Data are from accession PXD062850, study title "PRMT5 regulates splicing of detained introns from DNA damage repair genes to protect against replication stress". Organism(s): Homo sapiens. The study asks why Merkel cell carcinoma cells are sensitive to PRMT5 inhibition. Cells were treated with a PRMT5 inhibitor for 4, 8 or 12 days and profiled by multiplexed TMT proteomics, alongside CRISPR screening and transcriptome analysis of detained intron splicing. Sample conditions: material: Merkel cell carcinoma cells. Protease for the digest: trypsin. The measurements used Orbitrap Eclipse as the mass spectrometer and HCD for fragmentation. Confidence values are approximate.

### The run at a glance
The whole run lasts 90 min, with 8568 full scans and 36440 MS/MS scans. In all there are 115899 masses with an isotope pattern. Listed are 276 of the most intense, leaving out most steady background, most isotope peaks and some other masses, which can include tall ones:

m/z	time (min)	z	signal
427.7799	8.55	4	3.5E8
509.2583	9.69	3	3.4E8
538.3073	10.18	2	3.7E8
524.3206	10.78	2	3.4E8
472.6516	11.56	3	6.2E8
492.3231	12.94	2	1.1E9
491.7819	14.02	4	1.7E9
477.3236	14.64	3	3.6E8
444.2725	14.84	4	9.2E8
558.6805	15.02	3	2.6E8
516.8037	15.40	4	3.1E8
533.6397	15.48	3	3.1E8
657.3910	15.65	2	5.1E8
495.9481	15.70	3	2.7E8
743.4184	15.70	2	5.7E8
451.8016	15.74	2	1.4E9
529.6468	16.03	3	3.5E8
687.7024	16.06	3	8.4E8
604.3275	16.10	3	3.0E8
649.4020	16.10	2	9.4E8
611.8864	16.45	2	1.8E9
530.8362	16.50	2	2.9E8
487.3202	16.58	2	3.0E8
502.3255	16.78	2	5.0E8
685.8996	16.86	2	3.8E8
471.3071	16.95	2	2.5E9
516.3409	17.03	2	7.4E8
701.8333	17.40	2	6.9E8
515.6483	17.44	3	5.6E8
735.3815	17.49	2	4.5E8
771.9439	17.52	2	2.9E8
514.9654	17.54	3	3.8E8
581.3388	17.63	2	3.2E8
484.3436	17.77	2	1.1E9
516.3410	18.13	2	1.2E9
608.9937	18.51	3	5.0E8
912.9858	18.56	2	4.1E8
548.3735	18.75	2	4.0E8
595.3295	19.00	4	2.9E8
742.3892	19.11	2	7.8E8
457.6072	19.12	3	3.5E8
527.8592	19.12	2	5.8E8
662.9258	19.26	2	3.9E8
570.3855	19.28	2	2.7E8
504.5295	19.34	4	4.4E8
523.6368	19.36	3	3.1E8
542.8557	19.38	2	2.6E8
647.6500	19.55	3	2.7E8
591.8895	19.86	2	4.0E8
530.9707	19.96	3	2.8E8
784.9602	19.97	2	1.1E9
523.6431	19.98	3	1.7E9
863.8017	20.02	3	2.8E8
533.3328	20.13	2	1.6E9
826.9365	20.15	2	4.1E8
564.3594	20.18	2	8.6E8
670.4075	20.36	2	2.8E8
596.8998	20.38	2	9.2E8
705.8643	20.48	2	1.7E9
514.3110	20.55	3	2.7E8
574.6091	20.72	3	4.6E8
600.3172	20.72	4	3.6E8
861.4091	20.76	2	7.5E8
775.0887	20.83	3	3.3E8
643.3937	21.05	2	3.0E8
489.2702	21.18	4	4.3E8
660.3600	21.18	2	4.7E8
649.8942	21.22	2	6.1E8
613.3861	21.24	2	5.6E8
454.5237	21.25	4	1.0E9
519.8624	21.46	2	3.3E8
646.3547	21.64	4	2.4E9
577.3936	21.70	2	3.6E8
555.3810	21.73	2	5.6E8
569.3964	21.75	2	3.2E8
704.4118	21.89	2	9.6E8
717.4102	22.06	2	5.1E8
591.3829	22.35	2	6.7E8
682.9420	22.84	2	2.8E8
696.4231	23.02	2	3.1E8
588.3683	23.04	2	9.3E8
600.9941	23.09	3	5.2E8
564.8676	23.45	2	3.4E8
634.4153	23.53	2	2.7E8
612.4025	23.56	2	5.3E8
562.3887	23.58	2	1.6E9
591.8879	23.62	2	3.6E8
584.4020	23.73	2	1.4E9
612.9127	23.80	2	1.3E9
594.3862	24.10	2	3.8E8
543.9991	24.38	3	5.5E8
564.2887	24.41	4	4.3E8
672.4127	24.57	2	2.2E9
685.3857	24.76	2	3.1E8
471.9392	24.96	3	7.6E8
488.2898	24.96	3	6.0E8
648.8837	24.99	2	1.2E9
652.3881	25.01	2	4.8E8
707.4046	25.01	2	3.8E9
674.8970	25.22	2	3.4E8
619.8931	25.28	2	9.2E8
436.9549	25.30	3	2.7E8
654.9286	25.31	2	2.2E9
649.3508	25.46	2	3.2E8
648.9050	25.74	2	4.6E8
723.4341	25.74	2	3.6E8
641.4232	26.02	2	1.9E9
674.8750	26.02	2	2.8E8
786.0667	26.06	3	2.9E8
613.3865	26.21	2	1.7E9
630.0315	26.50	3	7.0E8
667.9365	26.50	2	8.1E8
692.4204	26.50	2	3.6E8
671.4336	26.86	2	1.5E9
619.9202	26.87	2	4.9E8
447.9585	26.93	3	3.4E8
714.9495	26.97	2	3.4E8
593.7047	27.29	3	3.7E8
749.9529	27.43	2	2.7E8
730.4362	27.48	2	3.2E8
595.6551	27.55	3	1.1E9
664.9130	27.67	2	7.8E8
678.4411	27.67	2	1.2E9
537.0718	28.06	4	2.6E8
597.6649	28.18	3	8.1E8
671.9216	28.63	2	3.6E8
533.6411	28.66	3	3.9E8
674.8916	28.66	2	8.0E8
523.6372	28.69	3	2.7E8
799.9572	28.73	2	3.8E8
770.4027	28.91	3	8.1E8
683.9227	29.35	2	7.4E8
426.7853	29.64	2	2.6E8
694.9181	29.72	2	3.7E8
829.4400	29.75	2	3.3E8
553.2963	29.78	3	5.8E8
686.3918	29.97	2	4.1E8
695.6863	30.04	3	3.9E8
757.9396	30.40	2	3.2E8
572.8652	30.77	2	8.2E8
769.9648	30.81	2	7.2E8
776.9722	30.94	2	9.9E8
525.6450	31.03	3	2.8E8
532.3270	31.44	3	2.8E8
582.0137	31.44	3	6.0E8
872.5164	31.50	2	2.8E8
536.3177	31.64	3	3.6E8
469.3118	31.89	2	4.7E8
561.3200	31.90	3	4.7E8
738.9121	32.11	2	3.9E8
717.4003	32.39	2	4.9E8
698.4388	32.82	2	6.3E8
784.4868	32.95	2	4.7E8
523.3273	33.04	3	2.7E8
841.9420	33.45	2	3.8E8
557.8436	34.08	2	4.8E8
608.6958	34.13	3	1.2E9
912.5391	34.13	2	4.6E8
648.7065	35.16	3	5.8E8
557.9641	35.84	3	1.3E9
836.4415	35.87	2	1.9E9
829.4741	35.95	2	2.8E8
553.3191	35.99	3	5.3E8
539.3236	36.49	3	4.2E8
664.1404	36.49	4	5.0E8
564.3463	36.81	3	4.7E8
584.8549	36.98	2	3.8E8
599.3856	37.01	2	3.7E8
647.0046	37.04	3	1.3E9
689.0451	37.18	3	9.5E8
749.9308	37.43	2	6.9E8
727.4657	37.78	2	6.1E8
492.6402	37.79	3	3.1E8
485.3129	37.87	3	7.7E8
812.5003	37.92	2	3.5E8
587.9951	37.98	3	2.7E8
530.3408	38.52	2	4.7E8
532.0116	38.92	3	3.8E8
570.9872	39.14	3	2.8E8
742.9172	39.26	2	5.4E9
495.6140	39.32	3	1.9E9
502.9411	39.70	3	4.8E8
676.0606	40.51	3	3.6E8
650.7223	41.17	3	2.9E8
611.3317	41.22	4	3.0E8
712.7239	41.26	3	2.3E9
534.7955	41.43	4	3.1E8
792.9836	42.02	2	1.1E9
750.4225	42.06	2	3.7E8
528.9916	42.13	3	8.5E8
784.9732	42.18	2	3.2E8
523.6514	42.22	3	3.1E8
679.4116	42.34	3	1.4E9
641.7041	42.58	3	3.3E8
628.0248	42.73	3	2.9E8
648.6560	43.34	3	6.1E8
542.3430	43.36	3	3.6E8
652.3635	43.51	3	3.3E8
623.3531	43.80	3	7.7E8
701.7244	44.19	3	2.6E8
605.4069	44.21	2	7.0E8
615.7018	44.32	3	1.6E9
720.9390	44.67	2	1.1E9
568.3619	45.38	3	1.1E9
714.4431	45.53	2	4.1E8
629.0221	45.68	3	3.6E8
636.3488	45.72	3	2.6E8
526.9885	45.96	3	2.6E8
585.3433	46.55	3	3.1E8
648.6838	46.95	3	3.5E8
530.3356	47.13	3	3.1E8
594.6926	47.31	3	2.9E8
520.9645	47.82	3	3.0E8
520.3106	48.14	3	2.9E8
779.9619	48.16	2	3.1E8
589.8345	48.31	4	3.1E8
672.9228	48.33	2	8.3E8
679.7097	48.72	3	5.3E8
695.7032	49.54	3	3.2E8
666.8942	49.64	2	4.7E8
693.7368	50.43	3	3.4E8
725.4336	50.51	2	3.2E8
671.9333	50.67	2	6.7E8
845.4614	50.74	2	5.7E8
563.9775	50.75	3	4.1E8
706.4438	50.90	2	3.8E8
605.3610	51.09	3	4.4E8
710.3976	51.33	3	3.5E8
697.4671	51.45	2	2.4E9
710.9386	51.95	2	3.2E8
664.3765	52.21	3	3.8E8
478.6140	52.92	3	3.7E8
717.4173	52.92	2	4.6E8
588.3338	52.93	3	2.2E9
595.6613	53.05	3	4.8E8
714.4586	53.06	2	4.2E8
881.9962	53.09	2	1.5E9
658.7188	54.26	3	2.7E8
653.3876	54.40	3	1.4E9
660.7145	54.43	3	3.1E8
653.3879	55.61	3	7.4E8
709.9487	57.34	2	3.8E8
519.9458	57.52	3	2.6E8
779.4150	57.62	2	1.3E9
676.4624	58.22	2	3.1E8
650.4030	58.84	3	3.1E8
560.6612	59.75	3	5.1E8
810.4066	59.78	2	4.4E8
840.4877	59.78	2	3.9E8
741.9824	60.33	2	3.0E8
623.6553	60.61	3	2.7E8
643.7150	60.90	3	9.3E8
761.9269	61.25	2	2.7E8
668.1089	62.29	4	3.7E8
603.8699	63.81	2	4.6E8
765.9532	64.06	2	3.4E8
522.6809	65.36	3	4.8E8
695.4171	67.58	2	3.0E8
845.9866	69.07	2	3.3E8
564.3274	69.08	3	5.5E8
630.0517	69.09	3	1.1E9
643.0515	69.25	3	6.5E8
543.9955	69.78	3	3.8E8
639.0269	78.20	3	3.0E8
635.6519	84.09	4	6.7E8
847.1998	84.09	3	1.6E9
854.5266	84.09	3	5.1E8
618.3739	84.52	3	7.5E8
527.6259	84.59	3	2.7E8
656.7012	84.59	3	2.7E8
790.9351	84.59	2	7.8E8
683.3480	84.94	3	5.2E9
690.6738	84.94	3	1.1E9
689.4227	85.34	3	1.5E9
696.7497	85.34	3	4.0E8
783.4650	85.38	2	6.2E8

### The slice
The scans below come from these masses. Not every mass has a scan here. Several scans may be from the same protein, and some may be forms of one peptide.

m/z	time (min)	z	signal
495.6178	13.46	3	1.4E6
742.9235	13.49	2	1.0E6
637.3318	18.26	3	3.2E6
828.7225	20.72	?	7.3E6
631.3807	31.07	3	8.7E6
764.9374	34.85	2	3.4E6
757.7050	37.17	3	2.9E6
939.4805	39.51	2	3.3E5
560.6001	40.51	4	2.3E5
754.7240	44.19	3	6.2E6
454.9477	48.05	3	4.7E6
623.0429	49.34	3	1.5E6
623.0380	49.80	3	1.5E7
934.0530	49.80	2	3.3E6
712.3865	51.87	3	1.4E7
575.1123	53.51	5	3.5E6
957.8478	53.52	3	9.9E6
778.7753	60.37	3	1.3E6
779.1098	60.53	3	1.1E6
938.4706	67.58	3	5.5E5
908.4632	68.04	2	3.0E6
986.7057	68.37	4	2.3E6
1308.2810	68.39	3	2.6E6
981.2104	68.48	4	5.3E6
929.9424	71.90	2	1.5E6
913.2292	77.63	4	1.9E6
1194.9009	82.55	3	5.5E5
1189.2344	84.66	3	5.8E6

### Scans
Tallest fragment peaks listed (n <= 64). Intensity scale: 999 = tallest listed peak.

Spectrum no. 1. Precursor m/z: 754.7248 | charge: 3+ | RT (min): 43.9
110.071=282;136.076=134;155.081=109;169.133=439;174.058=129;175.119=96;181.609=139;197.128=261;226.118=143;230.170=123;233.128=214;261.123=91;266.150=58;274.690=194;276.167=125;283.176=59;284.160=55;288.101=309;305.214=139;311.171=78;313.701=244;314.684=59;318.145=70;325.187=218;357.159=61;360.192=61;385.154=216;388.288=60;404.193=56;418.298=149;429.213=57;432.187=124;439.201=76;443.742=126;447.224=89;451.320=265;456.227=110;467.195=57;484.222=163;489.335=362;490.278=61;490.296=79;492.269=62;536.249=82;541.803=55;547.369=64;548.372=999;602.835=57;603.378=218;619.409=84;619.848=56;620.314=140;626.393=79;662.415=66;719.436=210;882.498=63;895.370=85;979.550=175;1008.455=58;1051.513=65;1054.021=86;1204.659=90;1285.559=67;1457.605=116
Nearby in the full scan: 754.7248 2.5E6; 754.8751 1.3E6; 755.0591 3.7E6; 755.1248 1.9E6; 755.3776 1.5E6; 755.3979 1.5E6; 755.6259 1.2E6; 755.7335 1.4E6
Ion assignments: 136.08 (imm. Y), 174.06 (b1), 226.12 (internal PGA), 266.15 (internal SPV-H2O), 274.69 (y2++), 284.16 (internal SPV), 288.10 (b2), 305.21 (intact tag), 311.17 (internal NPV), 318.15 (internal PYG), 325.19 (internal PVQ), 357.16 (a3), 360.19 (internal PVY), 385.15 (b3), 432.19 (internal PYGN), 447.22 (internal PVYS), 451.32 (y1), 456.23 (a4), 467.20 (b4-NH3), 484.22 (b4), 490.28 (y6++), 548.37 (y2), 602.84 (y9++), 662.42 (y3), 719.44 (y4), 882.50 (y5), 979.55 (y6), 1204.66 (y9)
Best hit: [+42.0106]-MNPVYSPVQPGAPYGNPK[+304.2071]
Estimated confidence: very high, 99%
Could also be: none close
From: Protein FAM168A (FAM168A, Q92567)
Further peaks fit a co-eluting peptide: [+304.2071]-LAHMEPVVAAHVGDNYLC[+57.0215]DYQGPR, 4+, precursor 754.87. Ions: 175.12 (y1), 489.34 (b2), 620.31 (y5), 626.39 (b3), 895.37 (y7), 1008.46 (y8), 1285.56 (y10), 1457.61 (y12)

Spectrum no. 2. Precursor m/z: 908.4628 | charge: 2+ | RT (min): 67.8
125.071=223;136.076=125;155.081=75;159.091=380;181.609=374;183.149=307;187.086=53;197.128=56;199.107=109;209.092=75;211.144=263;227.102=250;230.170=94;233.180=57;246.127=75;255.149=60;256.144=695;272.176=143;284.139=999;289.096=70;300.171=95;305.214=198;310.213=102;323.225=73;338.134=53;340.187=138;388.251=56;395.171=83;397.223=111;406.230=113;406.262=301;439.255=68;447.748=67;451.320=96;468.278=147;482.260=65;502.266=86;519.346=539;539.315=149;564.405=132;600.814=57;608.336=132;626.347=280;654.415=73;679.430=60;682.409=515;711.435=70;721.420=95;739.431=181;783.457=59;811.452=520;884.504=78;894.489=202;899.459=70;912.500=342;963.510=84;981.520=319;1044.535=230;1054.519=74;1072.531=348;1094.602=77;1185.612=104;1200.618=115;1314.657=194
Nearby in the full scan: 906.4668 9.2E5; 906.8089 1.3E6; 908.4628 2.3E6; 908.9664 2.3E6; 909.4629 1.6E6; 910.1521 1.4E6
Ion assignments: 136.08 (imm. Y), 159.09 (imm. W), 305.21 (intact tag), 340.19 (internal IEP), 397.22 (internal PWL), 406.26 (b1), 502.27 (y4), 519.35 (b2), 654.42 (a3), 682.41 (b3), 783.46 (a4), 811.45 (b4), 884.50 (a5), 894.49 (b5-H2O), 899.46 (prec-H2O++), 912.50 (b5), 1044.54 (a6), 1054.52 (b6-H2O), 1072.53 (b6), 1185.61 (b7), 1314.66 (b8)
Best hit: [+304.2071]-TLYETC[+57.0215]IEPWLS
Estimated confidence: very high, 99%
Could also be: none close
From: Lysosomal thioesterase PPT2 (PPT2, Q9UMR5)

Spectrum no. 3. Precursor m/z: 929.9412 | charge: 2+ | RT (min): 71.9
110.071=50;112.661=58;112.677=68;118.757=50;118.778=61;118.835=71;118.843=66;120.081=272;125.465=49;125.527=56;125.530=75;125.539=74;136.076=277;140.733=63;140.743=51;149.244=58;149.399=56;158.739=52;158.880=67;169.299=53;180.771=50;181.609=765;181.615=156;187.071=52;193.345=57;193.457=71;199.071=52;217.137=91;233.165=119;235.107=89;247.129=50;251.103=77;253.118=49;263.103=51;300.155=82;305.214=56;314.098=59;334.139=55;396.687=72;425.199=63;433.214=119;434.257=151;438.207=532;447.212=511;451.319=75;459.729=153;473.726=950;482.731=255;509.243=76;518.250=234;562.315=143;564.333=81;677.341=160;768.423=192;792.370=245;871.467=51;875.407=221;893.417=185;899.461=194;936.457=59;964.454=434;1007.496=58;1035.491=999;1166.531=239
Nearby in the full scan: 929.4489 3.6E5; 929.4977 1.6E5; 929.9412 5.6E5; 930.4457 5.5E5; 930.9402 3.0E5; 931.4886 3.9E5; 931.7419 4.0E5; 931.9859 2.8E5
Ion assignments: 120.08 (imm. F), 247.13 (y2), 300.16 (internal LAD), 305.21 (intact tag), 334.14 (internal ADF), 434.26 (b1), 562.32 (b2), 677.34 (b3), 792.37 (b4), 875.41 (b5-H2O), 893.42 (b5), 936.46 (a6), 964.45 (b6), 1007.50 (a7), 1035.49 (b7), 1166.53 (b8)
Best hit: [+304.2071]-EQDDTAAMLADFID
Estimated confidence: very high, 99%
Could also be: none close
From: Proline-, glutamic acid- and leucine-rich protein 1 (PELP1, Q8IZL8)

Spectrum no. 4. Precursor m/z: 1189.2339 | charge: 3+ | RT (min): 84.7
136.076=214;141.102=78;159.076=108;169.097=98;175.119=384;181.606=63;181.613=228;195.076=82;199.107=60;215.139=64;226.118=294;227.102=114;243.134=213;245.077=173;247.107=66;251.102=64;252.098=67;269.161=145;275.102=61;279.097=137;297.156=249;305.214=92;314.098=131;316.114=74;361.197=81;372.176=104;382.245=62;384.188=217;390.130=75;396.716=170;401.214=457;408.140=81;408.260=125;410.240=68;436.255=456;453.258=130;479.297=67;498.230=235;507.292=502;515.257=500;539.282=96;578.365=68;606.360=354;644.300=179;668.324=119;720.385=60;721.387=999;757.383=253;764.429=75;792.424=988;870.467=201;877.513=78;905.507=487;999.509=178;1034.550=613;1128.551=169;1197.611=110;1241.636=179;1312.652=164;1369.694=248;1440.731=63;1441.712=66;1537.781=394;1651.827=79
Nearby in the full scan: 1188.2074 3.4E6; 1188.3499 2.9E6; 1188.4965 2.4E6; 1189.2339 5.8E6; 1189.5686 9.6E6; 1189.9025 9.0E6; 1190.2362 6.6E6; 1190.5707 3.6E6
Ion assignments: 136.08 (imm. Y), 141.10 (internal PA-CO), 159.08 (internal SA), 169.10 (internal PA), 175.12 (y1), 199.11 (internal PE-CO), 215.14 (internal LE-CO), 226.12 (internal PAG), 227.10 (internal PE), 243.13 (internal LE), 245.08 (internal DE), 251.10 (internal YD-CO), 279.10 (internal YD), 297.16 (internal PAGA), 305.21 (intact tag), 316.11 (internal AED), 372.18 (internal LEE), 384.19 (y3-NH3), 390.13 (internal EYD-H2O), 401.21 (y3), 408.14 (internal EYD), 408.26 (a1), 410.24 (internal PAGAL), 436.26 (b1), 479.30 (a2), 498.23 (y4-NH3), 507.29 (b2), 515.26 (y4), 539.28 (internal PAGALE), 578.37 (a3), 606.36 (b3), 644.30 (y5), 721.39 (b4), 757.38 (y6), 764.43 (a5), 792.42 (b5), 870.47 (y7), 877.51 (a6), 905.51 (b6), 999.51 (y8), 1034.55 (b7), 1128.55 (y9), 1197.61 (b8), 1241.64 (y10), 1369.69 (y12), 1440.73 (y13), 1537.78 (y14), 1651.83 (y15)
Best hit: [+304.2071]-MAVDALEYDESAEDANPAGALEEILENPER
Estimated confidence: very high, 99%
Could also be: none close
From: Transcription elongation factor SPT6 (SUPT6H, Q7KZ85)

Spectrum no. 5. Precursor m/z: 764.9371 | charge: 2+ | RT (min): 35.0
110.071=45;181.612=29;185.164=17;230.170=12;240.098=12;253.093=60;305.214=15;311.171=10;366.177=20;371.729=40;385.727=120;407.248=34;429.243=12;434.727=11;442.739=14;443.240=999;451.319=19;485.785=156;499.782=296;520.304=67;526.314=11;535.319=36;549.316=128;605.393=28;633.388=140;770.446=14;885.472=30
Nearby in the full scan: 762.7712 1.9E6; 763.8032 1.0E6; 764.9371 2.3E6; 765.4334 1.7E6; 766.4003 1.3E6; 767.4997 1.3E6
Ion assignments: 110.07 (imm. H), 305.21 (intact tag), 366.18 (internal IHD), 499.78 (b6++), 520.30 (b2), 549.32 (b7++), 605.39 (a3), 633.39 (b3), 770.45 (b4), 885.47 (b5)
Best hit: [+304.2071]-SQIHDIVLVGGS
Estimated confidence: very high, 99%
Could also be: none close
From: Heat shock cognate 71 kDa protein (HSPA8, P11142)

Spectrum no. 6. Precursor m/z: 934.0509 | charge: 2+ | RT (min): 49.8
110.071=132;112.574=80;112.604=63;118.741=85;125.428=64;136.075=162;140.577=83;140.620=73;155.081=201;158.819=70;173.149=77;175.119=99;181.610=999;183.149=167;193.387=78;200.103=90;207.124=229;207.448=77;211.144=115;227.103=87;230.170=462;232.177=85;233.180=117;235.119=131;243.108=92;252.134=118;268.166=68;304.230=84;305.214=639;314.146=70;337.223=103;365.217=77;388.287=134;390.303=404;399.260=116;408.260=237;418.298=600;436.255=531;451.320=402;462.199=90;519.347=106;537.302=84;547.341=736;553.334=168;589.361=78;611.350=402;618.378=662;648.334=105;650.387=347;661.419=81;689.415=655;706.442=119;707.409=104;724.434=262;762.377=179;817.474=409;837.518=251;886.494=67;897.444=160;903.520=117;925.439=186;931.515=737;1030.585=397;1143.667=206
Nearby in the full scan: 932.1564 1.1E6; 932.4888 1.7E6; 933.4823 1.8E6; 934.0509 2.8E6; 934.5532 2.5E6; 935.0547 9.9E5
Ion assignments: 200.10 (internal AQ), 243.11 (internal QN), 305.21 (intact tag), 314.15 (internal AQN), 390.30 (a1), 418.30 (b1), 451.32 (y1), 519.35 (a2), 547.34 (b2), 611.35 (y2), 618.38 (b3), 661.42 (a4), 689.42 (b4), 707.41 (y3-NH3), 724.43 (y3), 817.47 (b5), 837.52 (y4), 903.52 (a6), 931.52 (b6), 1030.59 (b7), 1143.67 (b8)
Best hit: [+304.2071]-LEAAQNVLLC[+57.0215]K[+304.2071]
Estimated confidence: very high, 99%
Could also be: none close
From: Mediator of RNA polymerase II transcription subunit 17 (MED17, Q9NVC6)

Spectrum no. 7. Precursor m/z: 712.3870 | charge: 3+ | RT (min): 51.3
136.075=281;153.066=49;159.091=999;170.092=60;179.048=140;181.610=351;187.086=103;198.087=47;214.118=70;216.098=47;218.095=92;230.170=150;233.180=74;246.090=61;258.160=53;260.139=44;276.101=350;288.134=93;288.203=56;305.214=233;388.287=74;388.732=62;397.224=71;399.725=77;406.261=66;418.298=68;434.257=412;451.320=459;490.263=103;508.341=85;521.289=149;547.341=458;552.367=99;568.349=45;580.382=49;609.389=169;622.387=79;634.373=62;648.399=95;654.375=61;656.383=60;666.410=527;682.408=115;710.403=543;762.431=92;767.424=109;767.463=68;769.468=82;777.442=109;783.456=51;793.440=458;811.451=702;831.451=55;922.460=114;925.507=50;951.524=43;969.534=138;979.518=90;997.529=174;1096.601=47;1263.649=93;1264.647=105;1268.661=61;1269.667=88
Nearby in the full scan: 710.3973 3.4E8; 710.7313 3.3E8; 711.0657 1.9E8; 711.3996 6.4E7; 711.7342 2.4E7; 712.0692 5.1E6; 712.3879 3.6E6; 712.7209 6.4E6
Ion assignments: 136.08 (imm. Y), 159.09 (imm. W), 198.09 (internal GGT-H2O), 214.12 (internal VN), 216.10 (internal GGT), 218.10 (internal NM-CO), 246.09 (internal NM), 260.14 (internal TW-CO), 288.13 (internal TW), 305.21 (intact tag), 388.73 (y5-H2O++), 406.26 (a1), 434.26 (b1), 451.32 (y1), 547.34 (b2), 552.37 (y2), 609.39 (y3), 648.40 (y4-H2O), 666.41 (y4), 682.41 (a3), 710.40 (b3), 777.44 (y5-NH3), 783.46 (a4), 793.44 (b4-H2O), 811.45 (b4), 925.51 (y6), 969.53 (a5), 979.52 (b5-H2O), 997.53 (b5), 1096.60 (b6)
Best hit: [+304.2071]-ELYTWVNMQGGTK[+304.2071]
Estimated confidence: very high, 99%
Could also be: none close
From: Serine/threonine-protein kinase Nek9 (NEK9, Q8TD19)

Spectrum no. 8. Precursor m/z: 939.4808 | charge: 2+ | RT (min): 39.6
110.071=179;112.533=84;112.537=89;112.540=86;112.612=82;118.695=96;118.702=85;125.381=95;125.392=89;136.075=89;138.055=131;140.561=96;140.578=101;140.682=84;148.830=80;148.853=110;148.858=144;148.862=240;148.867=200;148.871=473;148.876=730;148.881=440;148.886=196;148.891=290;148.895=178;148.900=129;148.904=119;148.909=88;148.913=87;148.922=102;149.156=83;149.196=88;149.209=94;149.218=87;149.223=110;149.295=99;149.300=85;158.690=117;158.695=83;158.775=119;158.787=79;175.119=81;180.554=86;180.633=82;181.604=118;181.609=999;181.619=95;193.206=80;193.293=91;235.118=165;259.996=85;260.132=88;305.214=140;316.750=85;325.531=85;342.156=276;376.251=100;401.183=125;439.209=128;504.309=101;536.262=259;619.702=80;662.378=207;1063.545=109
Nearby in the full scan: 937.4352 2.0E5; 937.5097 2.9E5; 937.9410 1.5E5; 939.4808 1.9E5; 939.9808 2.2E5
Ion assignments: 110.07 (imm. H), 136.08 (imm. Y), 305.21 (intact tag), 342.16 (y2), 376.25 (b1), 439.21 (y3), 504.31 (b2), 536.26 (y4), 662.38 (b4), 1063.55 (b8-NH3)
Best hit: [+304.2071]-AQGTPAYSYVPPHW
Estimated confidence: high, 90%
Could also be: none close
From: Protein FAM168A (FAM168A, Q92567)

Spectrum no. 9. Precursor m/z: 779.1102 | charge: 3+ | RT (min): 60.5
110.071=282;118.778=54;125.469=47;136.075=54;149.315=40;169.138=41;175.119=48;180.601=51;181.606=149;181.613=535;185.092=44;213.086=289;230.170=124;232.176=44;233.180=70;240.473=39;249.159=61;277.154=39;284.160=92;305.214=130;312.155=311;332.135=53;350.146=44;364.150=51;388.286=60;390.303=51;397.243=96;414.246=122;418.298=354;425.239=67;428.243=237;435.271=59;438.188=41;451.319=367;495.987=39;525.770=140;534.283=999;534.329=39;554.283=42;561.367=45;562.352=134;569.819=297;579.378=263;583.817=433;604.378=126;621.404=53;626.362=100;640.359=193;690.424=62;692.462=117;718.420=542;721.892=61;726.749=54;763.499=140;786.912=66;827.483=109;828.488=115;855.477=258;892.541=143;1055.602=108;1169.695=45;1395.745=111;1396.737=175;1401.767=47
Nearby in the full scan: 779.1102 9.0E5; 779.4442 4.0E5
Ion assignments: 110.07 (imm. H), 136.08 (imm. Y), 185.09 (internal PD-CO), 213.09 (internal PD), 249.16 (internal LY-CO), 277.15 (internal LY), 305.21 (intact tag), 312.16 (internal PDV), 350.15 (internal HPD), 364.15 (internal YEA), 390.30 (a1), 418.30 (b1), 425.24 (internal PDVL), 428.24 (b4++), 438.19 (internal WNH), 451.32 (y1), 525.77 (b6-NH3++), 534.28 (b6++), 561.37 (y2-H2O), 562.35 (y2-NH3), 579.38 (y2), 583.82 (b7++), 604.38 (b2), 640.36 (b8++), 690.42 (a3), 692.46 (y3), 718.42 (b3), 721.89 (b9++), 763.50 (y4), 827.48 (a4), 828.49 (a4 13C), 855.48 (b4), 892.54 (y5), 1055.60 (y6)
Best hit: [+304.2071]-IWNHPDVLYEALQK[+304.2071] picked at isotope +1
Estimated confidence: very high, 99%
Could also be: none close
From: Helicase ARIP4 (RAD54L2, Q9Y4B4)

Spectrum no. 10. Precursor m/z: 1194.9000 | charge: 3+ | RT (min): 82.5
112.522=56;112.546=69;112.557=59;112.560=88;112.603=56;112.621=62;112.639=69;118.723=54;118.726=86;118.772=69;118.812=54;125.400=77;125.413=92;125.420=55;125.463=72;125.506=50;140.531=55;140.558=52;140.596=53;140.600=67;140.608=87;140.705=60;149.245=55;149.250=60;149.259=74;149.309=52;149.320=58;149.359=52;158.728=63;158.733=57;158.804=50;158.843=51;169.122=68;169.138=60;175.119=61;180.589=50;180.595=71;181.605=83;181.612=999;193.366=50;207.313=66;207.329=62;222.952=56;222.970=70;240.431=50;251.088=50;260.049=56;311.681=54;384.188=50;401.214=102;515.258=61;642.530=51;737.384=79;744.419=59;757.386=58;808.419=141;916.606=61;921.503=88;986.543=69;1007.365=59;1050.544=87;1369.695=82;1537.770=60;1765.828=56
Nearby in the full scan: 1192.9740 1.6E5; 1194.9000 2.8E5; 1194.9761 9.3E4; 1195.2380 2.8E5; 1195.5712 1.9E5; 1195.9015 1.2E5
Ion assignments: 175.12 (y1), 384.19 (y3-NH3), 401.21 (y3), 515.26 (y4), 737.38 (b4), 744.42 (b5-CH4SO), 757.39 (y6), 808.42 (b5), 921.50 (b6), 986.54 (b7-CH4SO), 1050.54 (b7), 1369.70 (y12)
Best hit: [+304.2071]-M[+15.9949]AVDALEYDESAEDANPAGALEEILENPER picked at isotope +1
Estimated confidence: high, 90%
Could also be: none close
From: Transcription elongation factor SPT6 (SUPT6H, Q7KZ85)

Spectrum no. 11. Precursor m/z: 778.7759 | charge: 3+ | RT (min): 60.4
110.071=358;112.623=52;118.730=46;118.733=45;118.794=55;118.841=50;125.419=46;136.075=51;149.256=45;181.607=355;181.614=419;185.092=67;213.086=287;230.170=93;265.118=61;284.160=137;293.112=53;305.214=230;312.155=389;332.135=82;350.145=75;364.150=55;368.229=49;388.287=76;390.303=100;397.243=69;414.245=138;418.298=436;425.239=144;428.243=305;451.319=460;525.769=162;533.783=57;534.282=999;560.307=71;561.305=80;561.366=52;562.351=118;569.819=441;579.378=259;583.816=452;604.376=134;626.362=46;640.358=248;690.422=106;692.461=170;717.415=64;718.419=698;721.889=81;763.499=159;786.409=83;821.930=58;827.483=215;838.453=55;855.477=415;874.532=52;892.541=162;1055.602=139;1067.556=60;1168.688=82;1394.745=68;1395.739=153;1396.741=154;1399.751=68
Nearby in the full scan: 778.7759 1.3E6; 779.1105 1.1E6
Ion assignments: 110.07 (imm. H), 136.08 (imm. Y), 185.09 (internal PD-CO), 213.09 (internal PD), 265.12 (internal YE-CO), 293.11 (internal YE), 305.21 (intact tag), 312.16 (internal PDV), 350.15 (internal HPD), 364.15 (internal YEA), 390.30 (a1), 418.30 (b1), 425.24 (internal PDVL), 428.24 (b4++), 451.32 (y1), 525.77 (b6-NH3++), 534.28 (b6++), 561.37 (y2-H2O), 562.35 (y2-NH3), 579.38 (y2), 583.82 (b7++), 604.38 (b2), 640.36 (b8++), 690.42 (a3), 692.46 (y3), 718.42 (b3), 721.89 (b9++), 763.50 (y4), 786.41 (b10++), 821.93 (b11++), 827.48 (a4), 838.45 (b4-NH3), 855.48 (b4), 874.53 (y5-H2O), 892.54 (y5), 1055.60 (y6), 1067.56 (b6), 1168.69 (y7)
Best hit: [+304.2071]-IWNHPDVLYEALQK[+304.2071]
Estimated confidence: very high, 99%
Could also be: none close
From: Helicase ARIP4 (RAD54L2, Q9Y4B4)

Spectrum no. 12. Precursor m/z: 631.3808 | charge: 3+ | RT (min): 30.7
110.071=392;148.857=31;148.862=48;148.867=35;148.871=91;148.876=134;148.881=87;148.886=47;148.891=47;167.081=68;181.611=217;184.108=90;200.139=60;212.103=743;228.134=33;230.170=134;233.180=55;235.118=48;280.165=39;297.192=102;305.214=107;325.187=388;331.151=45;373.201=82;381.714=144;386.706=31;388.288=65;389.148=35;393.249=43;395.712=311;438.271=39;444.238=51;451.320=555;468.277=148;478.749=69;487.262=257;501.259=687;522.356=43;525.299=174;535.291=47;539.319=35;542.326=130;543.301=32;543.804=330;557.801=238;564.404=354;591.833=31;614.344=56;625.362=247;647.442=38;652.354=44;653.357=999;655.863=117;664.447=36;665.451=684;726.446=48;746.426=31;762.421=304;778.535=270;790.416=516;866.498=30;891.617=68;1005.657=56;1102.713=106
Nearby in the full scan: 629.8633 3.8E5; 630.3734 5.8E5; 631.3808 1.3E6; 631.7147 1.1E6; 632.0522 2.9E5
Ion assignments: 110.07 (imm. H), 184.11 (internal PN-CO), 200.14 (internal NI-CO), 212.10 (internal PN), 228.13 (internal NI), 235.12 (internal HP), 305.21 (intact tag), 325.19 (internal PNI), 386.71 (b4-H2O++), 395.71 (b4++), 438.27 (internal PNII), 444.24 (b5++), 451.32 (y1), 468.28 (b1), 501.26 (b6++), 525.30 (b2), 539.32 (internal PNIIT), 557.80 (b7++), 564.40 (y2), 614.34 (b8++), 625.36 (a3), 647.44 (y3-H2O), 653.36 (b3), 655.86 (b9-H2O++), 665.45 (y3), 762.42 (a4), 778.54 (y4), 790.42 (b4), 891.62 (y5), 1005.66 (y6), 1102.71 (y7)
Best hit: [+304.2071]-YGQHPNIITLK[+304.2071]
Estimated confidence: very high, 99%
Could also be: none close
From: Ribosomal protein S6 kinase alpha-3 (RPS6KA3, P51812) (or a close relative)

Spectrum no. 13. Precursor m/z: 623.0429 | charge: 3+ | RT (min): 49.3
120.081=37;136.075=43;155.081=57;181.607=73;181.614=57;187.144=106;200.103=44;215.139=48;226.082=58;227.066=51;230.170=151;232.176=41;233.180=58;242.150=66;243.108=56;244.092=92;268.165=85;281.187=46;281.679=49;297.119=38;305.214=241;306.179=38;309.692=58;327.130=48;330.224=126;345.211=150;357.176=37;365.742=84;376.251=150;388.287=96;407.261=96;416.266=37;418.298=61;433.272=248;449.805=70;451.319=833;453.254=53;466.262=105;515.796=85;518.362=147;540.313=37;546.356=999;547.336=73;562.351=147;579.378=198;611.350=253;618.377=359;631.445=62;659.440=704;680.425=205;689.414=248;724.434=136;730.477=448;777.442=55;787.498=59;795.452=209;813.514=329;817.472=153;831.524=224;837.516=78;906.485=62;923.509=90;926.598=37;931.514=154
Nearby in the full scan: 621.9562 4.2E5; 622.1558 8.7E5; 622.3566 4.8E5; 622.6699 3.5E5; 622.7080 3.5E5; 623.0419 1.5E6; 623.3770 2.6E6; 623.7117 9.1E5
The same neutral mass as scan 6, in a different charge state and at about the same time. Shared peaks include scan 6's b3, b4, b5, b6, y1, y2, y3 and y4.
Ion assignments: 305.21 (intact tag), 306.18 (y2++), 418.30 (b1), 451.32 (y1), 547.34 (b2), 611.35 (y2), 618.38 (b3), 689.41 (b4), 724.43 (y3), 817.47 (b5), 837.52 (y4), 931.51 (b6)
Best hit: [+304.2071]-LEAAQNVLLC[+57.0215]K[+304.2071]
Estimated confidence: high, 90%
Could also be: none close
From: Mediator of RNA polymerase II transcription subunit 17 (MED17, Q9NVC6)
Further peaks fit a co-eluting peptide: [+304.2071]-AGLLATLQDTQK[+304.2071], 3+, precursor 623.04. Ions: 433.27 (b2), 546.36 (b3), 579.38 (y2), 659.44 (b4), 680.43 (y3), 730.48 (b5), 795.45 (y4), 831.52 (b6), 923.51 (y5)

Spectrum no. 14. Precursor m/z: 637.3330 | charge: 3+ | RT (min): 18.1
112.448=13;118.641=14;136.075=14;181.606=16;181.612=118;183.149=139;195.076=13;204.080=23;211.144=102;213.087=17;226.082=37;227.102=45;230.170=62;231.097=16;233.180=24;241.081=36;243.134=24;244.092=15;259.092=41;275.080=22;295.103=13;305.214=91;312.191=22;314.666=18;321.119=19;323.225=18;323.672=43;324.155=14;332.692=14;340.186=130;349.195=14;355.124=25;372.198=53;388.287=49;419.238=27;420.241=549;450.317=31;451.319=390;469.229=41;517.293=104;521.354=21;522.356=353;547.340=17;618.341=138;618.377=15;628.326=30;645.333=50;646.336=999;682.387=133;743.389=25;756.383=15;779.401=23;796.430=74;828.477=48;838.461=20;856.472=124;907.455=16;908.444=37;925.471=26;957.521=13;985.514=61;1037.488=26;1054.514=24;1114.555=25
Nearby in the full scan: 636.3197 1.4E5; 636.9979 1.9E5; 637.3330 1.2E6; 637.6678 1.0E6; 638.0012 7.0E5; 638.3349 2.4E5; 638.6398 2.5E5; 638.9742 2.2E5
Ion assignments: 183.15 (internal PL-CO), 211.14 (internal PL), 226.08 (internal EN-H2O), 227.10 (internal PE), 231.10 (internal EE-CO), 241.08 (internal EE-H2O), 243.13 (internal LE), 244.09 (internal EN), 259.09 (internal EE), 275.08 (internal NC[+57.0215]), 305.21 (intact tag), 324.16 (internal PEP), 340.19 (internal EPL), 420.24 (b1), 451.32 (y1), 469.23 (internal EPLE), 517.29 (b2), 522.36 (y2), 618.34 (a3), 628.33 (b3-H2O), 646.34 (b3), 682.39 (y3), 743.39 (b4), 779.40 (y4-NH3), 796.43 (y4), 828.48 (a5), 838.46 (b5-H2O), 856.47 (b5), 907.46 (y5-H2O), 908.44 (y5-NH3), 925.47 (y5), 957.52 (a6), 985.51 (b6), 1037.49 (y6-NH3), 1054.51 (y6), 1114.56 (b7)
Best hit: [+304.2071]-DPEPLEENC[+57.0215]AK[+304.2071]
Estimated confidence: very high, 99%
Could also be: none close
From: Protein phosphatase 1D (PPM1D, O15297)

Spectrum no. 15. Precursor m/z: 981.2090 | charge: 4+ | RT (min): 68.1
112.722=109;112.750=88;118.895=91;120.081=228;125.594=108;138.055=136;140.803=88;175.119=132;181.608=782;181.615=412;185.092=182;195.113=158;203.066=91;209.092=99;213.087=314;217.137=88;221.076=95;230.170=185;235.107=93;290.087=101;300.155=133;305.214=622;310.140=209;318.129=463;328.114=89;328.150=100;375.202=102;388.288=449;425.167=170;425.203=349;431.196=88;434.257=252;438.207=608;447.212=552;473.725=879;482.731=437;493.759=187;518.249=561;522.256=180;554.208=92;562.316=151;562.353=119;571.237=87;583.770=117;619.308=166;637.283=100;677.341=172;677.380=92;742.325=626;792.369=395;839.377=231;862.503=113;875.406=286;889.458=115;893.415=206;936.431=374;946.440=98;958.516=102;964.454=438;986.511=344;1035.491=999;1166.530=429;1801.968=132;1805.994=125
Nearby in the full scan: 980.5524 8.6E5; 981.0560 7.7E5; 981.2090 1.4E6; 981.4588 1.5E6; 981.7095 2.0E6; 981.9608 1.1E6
Relative to scan 3, this peptide measures about 2062.94 Da heavier. Recurring here: scan 3's b1, b2, b3, b4, b5, b6, b7 and b8.
Ion assignments: 120.08 (imm. F), 203.07 (y2-H2O), 221.08 (y2), 300.16 (internal LAD), 305.21 (intact tag), 310.14 (internal PPD), 318.13 (y3), 328.11 (internal PDD), 328.15 (internal PTE), 425.17 (internal PPDD), 425.20 (internal PPTE), 431.20 (internal MLAD), 434.26 (b1), 522.26 (internal PPPTE), 554.21 (internal PPDDE), 562.32 (b2), 619.31 (internal PPPPTE), 637.28 (internal PPTEPD), 677.34 (b3), 677.38 (internal DEK[+304.2071]), 742.33 (y7), 792.37 (b4), 839.38 (y8), 875.41 (b5-H2O), 889.46 (internal PDDEK[+304.2071]), 893.42 (b5), 936.43 (y9), 946.44 (b6-H2O), 964.45 (b6), 986.51 (internal PPDDEK[+304.2071]), 1035.49 (b7), 1166.53 (b8)
Best hit: [+304.2071]-EQDDTAAMLADFIDC[+57.0215]PPDDEK[+304.2071]PPPPTEPDS
Estimated confidence: high, 90%
Could also be: none close
From: Proline-, glutamic acid- and leucine-rich protein 1 (PELP1, Q8IZL8)

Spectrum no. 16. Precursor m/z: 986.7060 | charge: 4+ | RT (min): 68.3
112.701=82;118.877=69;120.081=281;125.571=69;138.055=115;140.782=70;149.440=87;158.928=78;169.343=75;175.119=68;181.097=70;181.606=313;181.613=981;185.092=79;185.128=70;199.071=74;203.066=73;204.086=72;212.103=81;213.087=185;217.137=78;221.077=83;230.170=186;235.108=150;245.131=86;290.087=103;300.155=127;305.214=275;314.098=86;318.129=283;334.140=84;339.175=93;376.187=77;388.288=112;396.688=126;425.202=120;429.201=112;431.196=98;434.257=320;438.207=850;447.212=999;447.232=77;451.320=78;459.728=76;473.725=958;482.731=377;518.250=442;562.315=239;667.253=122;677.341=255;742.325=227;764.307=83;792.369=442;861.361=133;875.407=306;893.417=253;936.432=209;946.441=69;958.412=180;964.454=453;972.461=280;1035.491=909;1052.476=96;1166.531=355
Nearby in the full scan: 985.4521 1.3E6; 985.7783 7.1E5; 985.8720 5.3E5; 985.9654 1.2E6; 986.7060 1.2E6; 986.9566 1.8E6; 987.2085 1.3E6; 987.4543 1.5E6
Ion assignments: none made
Best hit: no peptide assigned

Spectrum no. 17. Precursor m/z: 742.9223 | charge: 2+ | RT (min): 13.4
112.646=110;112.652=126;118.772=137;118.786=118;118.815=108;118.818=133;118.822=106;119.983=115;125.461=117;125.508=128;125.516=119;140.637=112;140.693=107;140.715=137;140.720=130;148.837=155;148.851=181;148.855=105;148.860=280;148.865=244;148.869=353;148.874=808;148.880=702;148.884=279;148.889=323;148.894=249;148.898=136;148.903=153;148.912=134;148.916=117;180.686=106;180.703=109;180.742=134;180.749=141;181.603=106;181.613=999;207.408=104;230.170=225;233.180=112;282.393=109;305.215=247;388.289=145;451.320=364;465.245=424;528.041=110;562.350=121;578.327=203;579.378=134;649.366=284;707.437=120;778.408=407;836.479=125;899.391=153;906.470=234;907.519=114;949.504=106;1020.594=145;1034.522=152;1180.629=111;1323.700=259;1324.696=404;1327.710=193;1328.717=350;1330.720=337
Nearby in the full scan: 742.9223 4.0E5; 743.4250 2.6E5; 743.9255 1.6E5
Ion assignments: 305.22 (intact tag), 451.32 (y1), 465.25 (b1), 562.35 (y2-NH3), 578.33 (b2), 579.38 (y2), 649.37 (b3), 707.44 (y3), 778.41 (b4), 836.48 (y4), 906.47 (b5), 907.52 (y5), 1020.59 (y6), 1034.52 (b6)
Best hit: [+304.2071]-C[+57.0215]LAEQQK[+304.2071]
Estimated confidence: very high, 99%
Could also be: none close
From: Serine/threonine-protein kinase Nek9 (NEK9, Q8TD19)

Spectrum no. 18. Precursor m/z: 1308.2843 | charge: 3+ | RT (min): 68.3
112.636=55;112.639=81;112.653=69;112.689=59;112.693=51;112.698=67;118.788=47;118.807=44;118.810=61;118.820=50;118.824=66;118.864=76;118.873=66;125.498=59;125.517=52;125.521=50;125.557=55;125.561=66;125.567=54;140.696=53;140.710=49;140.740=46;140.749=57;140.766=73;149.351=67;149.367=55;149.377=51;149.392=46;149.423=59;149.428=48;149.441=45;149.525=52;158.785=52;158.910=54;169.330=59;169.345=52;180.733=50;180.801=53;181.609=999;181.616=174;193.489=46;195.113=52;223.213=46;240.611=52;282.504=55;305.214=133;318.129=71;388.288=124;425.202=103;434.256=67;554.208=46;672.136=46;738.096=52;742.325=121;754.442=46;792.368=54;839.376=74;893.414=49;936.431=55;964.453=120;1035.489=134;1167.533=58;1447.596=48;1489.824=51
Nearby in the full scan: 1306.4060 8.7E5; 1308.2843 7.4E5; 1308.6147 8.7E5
Ion assignments: 305.21 (intact tag), 318.13 (y3), 434.26 (b1), 742.33 (y7), 792.37 (b4), 839.38 (y8), 893.41 (b5), 936.43 (y9), 964.45 (b6), 1035.49 (b7)
Best hit: [+304.2071]-EQDDTAAMLADFIDC[+57.0215]PPDDEK[+304.2071]PPPPTEPDS picked at isotope +1
Estimated confidence: high, 90%
Could also be: none close
From: Proline-, glutamic acid- and leucine-rich protein 1 (PELP1, Q8IZL8)

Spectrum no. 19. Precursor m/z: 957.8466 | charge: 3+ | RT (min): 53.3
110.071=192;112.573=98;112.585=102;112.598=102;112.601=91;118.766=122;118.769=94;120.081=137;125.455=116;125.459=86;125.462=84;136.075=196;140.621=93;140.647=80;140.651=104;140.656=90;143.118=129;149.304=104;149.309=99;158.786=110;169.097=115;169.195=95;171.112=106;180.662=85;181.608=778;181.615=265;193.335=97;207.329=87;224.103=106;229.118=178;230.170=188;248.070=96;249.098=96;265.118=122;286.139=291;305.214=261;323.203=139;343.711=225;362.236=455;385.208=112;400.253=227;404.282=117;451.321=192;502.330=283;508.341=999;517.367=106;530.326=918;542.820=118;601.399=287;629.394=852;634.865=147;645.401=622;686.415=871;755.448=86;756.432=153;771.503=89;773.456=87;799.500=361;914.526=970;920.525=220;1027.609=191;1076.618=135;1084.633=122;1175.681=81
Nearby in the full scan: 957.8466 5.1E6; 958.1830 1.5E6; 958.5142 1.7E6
Ion assignments: 110.07 (imm. H), 120.08 (imm. F), 136.08 (imm. Y), 143.12 (internal AV-CO), 169.10 (internal PA), 171.11 (internal AV), 229.12 (internal ID), 248.07 (internal SC[+57.0215]), 265.12 (internal TY), 286.14 (internal GID), 305.21 (intact tag), 323.20 (y3++), 362.24 (b1), 385.21 (internal VGID), 451.32 (y1), 502.33 (a3), 508.34 (y2), 530.33 (b3), 601.40 (a4), 629.39 (b4), 645.40 (y3), 686.42 (b5), 755.45 (y4-H2O), 756.43 (y4-NH3), 771.50 (a6), 773.46 (y4), 799.50 (b6), 914.53 (b7), 920.53 (y5), 1027.61 (b8), 1076.62 (y7), 1084.63 (b9), 1175.68 (y8)
Best hit: [+304.2071]-GPAVGIDLGTTYSC[+57.0215]VGVFQHGK[+304.2071]
Estimated confidence: very high, 99%
Could also be: none close
From: Heat shock cognate 71 kDa protein (HSPA8, P11142)

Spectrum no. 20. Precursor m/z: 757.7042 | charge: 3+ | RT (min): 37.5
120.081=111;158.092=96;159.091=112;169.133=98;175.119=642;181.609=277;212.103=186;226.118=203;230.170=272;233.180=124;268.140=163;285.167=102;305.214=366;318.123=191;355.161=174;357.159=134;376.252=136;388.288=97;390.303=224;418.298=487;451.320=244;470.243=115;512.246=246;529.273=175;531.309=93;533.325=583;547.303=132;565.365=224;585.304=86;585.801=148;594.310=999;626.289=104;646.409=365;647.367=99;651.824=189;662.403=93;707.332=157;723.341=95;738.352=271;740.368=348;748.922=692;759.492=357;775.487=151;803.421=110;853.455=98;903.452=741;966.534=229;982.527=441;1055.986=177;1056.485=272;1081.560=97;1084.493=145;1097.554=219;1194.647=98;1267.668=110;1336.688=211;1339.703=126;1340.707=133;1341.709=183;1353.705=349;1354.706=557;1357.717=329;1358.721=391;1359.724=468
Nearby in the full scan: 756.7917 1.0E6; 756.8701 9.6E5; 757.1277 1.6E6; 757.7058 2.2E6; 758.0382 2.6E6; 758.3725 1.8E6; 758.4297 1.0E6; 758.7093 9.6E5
Ion assignments: 120.08 (imm. F), 158.09 (y1-NH3), 175.12 (y1), 305.21 (intact tag), 318.12 (y2-NH3), 357.16 (internal PVC[+57.0215]), 390.30 (a1), 418.30 (b1), 470.24 (internal PVC[+57.0215]L), 547.30 (y4), 565.37 (b2), 585.80 (y9-NH3++), 594.31 (y9++), 651.82 (y10++), 707.33 (y5), 903.45 (y7), 1084.49 (b6)
Best hit: [+304.2071]-LFC[+57.0215]EDDQRPVC[+57.0215]LVC[+57.0215]R
Estimated confidence: very high, 99%
Could also be: none close
From: E3 ubiquitin-protein ligase TRIM4 (TRIM4, Q9C037)

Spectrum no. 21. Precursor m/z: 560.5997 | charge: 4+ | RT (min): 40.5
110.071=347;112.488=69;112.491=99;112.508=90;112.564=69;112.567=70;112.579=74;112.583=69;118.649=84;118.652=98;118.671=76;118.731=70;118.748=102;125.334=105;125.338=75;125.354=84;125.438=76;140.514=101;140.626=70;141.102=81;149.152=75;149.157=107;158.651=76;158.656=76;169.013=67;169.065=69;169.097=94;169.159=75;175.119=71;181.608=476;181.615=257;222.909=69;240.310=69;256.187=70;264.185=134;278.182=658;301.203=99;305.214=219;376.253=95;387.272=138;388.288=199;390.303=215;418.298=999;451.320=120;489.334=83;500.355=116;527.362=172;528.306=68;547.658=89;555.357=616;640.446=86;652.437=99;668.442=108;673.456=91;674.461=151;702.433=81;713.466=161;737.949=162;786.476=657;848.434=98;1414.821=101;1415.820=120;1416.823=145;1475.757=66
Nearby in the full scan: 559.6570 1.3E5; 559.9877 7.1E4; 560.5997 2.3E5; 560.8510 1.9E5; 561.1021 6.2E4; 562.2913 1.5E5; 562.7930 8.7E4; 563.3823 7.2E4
Ion assignments: 110.07 (imm. H), 141.10 (internal PA-CO), 169.10 (internal PA), 175.12 (y1), 278.18 (b2++), 305.21 (intact tag), 387.27 (y3), 390.30 (a1), 418.30 (b1), 500.36 (y4), 527.36 (a2), 547.66 (b9+++), 555.36 (b2), 640.45 (a3), 668.44 (b3), 702.43 (y9++), 713.47 (y6), 737.95 (y10++), 786.48 (y11++)
Best hit: [+304.2071]-IHLPAK[+304.2071]EENVILVR
Estimated confidence: very high, 99%
Could also be: none close
From: Helicase ARIP4 (RAD54L2, Q9Y4B4)

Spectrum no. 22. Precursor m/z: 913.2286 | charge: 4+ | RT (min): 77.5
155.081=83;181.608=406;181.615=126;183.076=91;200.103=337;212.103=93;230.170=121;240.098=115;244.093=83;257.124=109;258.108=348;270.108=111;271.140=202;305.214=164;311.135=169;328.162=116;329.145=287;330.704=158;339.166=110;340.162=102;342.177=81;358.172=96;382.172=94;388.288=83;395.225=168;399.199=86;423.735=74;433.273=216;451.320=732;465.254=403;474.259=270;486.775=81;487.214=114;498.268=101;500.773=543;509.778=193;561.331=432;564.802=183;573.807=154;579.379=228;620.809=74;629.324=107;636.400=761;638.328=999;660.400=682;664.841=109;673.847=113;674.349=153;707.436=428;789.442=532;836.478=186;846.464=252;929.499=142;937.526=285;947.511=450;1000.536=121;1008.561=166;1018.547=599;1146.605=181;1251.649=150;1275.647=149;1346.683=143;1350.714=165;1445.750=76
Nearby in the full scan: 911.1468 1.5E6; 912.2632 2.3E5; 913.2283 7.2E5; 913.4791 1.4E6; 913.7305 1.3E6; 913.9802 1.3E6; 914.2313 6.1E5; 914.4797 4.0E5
Ion assignments: 200.10 (internal AQ), 240.10 (internal QE-H2O), 244.09 (internal DQ), 257.12 (internal QQ), 258.11 (internal QE), 271.14 (internal AAQ), 305.21 (intact tag), 311.14 (internal AQE-H2O), 328.16 (internal AQQ), 329.15 (internal AQE), 342.18 (internal AAAQ), 358.17 (internal GTAQ), 399.20 (internal AAQQ), 433.27 (b1), 451.32 (y1), 561.33 (b2), 579.38 (y2), 636.40 (y3), 660.40 (b3), 707.44 (y4), 789.44 (b4), 836.48 (y5), 846.46 (b5), 929.50 (b6-H2O), 937.53 (y6), 947.51 (b6), 1000.54 (b7-H2O), 1008.56 (y7), 1018.55 (b7), 1146.61 (b8), 1251.65 (y9), 1275.65 (b9), 1346.68 (b10), 1350.71 (y10), 1445.75 (b11)
Best hit: [+304.2071]-QQVEGTAQEAVSAAGAAAQQVVDQATEAGQK[+304.2071]
Estimated confidence: very high, 99%
Could also be: none close
From: Adipogenesis regulatory factor (ADIRF, Q15847)

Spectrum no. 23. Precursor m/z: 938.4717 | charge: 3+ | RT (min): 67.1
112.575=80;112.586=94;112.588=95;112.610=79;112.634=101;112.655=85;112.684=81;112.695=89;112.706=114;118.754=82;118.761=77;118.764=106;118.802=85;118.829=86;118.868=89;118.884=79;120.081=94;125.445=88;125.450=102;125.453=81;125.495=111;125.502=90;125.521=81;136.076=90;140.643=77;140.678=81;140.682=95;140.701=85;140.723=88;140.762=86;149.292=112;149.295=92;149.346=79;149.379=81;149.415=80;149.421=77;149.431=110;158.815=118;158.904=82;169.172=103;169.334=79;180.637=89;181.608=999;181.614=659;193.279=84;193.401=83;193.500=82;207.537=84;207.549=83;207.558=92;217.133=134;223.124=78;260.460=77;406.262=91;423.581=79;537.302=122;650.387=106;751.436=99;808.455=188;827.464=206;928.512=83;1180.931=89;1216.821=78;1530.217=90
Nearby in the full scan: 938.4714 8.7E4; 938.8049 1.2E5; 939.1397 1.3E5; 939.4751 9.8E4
Ion assignments: 120.08 (imm. F), 136.08 (imm. Y), 406.26 (b1), 537.30 (b2), 650.39 (b3), 751.44 (b4), 808.46 (b5), 827.46 (y7), 928.51 (y8)
Best hit: [+304.2071]-TMLTGYTPFANGPDDTPEEILAR
Estimated confidence: high, 90%
Could also be: none close
From: Ribosomal protein S6 kinase alpha-3 (RPS6KA3, P51812)

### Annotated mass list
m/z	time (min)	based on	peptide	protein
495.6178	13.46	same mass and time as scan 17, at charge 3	[+304.2071]-C[+57.0215]LAEQQK[+304.2071]	NEK9
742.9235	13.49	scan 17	[+304.2071]-C[+57.0215]LAEQQK[+304.2071]	NEK9
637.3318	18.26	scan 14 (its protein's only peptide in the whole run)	[+304.2071]-DPEPLEENC[+57.0215]AK[+304.2071]	PPM1D (rests on one peptide)
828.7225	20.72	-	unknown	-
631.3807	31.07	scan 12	[+304.2071]-YGQHPNIITLK[+304.2071]	RPS6KA3 (or a close relative)
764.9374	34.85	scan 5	[+304.2071]-SQIHDIVLVGGS	HSPA8
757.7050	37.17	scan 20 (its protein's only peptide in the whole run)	[+304.2071]-LFC[+57.0215]EDDQRPVC[+57.0215]LVC[+57.0215]R	TRIM4 (rests on one peptide)
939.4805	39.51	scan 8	[+304.2071]-AQGTPAYSYVPPHW	FAM168A
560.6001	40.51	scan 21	[+304.2071]-IHLPAK[+304.2071]EENVILVR	RAD54L2
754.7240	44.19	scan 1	[+42.0106]-MNPVYSPVQPGAPYGNPK[+304.2071]	FAM168A
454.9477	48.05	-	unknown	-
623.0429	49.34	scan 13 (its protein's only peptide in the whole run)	[+304.2071]-LEAAQNVLLC[+57.0215]K[+304.2071]	MED17 (rests on one peptide)
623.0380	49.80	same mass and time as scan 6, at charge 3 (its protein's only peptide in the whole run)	[+304.2071]-LEAAQNVLLC[+57.0215]K[+304.2071]	MED17 (rests on one peptide)
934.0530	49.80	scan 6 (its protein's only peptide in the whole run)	[+304.2071]-LEAAQNVLLC[+57.0215]K[+304.2071]	MED17 (rests on one peptide)
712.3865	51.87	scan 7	[+304.2071]-ELYTWVNMQGGTK[+304.2071]	NEK9
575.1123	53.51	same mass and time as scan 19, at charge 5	[+304.2071]-GPAVGIDLGTTYSC[+57.0215]VGVFQHGK[+304.2071]	HSPA8
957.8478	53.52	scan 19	[+304.2071]-GPAVGIDLGTTYSC[+57.0215]VGVFQHGK[+304.2071]	HSPA8
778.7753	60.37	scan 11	[+304.2071]-IWNHPDVLYEALQK[+304.2071]	RAD54L2
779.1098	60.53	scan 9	[+304.2071]-IWNHPDVLYEALQK[+304.2071] picked at isotope +1	RAD54L2
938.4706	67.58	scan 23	[+304.2071]-TMLTGYTPFANGPDDTPEEILAR	RPS6KA3
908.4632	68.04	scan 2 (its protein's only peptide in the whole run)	[+304.2071]-TLYETC[+57.0215]IEPWLS	PPT2 (rests on one peptide)
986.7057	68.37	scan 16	unknown	-
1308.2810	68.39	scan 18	[+304.2071]-EQDDTAAMLADFIDC[+57.0215]PPDDEK[+304.2071]PPPPTEPDS picked at isotope +1	PELP1
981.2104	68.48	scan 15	[+304.2071]-EQDDTAAMLADFIDC[+57.0215]PPDDEK[+304.2071]PPPPTEPDS	PELP1
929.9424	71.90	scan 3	[+304.2071]-EQDDTAAMLADFID	PELP1
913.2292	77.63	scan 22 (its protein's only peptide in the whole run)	[+304.2071]-QQVEGTAQEAVSAAGAAAQQVVDQATEAGQK[+304.2071]	ADIRF (rests on one peptide)
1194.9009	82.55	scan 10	[+304.2071]-M[+15.9949]AVDALEYDESAEDANPAGALEEILENPER picked at isotope +1	SUPT6H
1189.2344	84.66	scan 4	[+304.2071]-MAVDALEYDESAEDANPAGALEEILENPER	SUPT6H

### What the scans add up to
- Scans 1 and 8: 2 peptides of Protein FAM168A (FAM168A, Q92567). These scans cover residues 1-18 and 231-244 of its 244 residues.
- Scans 3, 15 and 18: 2 peptides of Proline-, glutamic acid- and leucine-rich protein 1 (PELP1, Q8IZL8). These scans cover residues 1101-1130 of its 1130 residues.
- Scans 5 and 19: 2 peptides of Heat shock cognate 71 kDa protein (HSPA8, P11142). These scans cover residues 4-25 and 329-340 of its 646 residues.
- Scans 7 and 17: 2 peptides of Serine/threonine-protein kinase Nek9 (NEK9, Q8TD19). These scans cover residues 389-401 and 909-915 of its 979 residues.
- Scans 9, 11 and 21: 2 peptides of Helicase ARIP4 (RAD54L2, Q9Y4B4). These scans cover residues 569-582 and 621-634 of its 1467 residues.
- Scans 12 and 23: 2 peptides of Ribosomal protein S6 kinase alpha-3 (RPS6KA3, P51812). These scans cover residues 470-480 and 610-632 of its 740 residues. 1 of the peptides could also come from a close relative.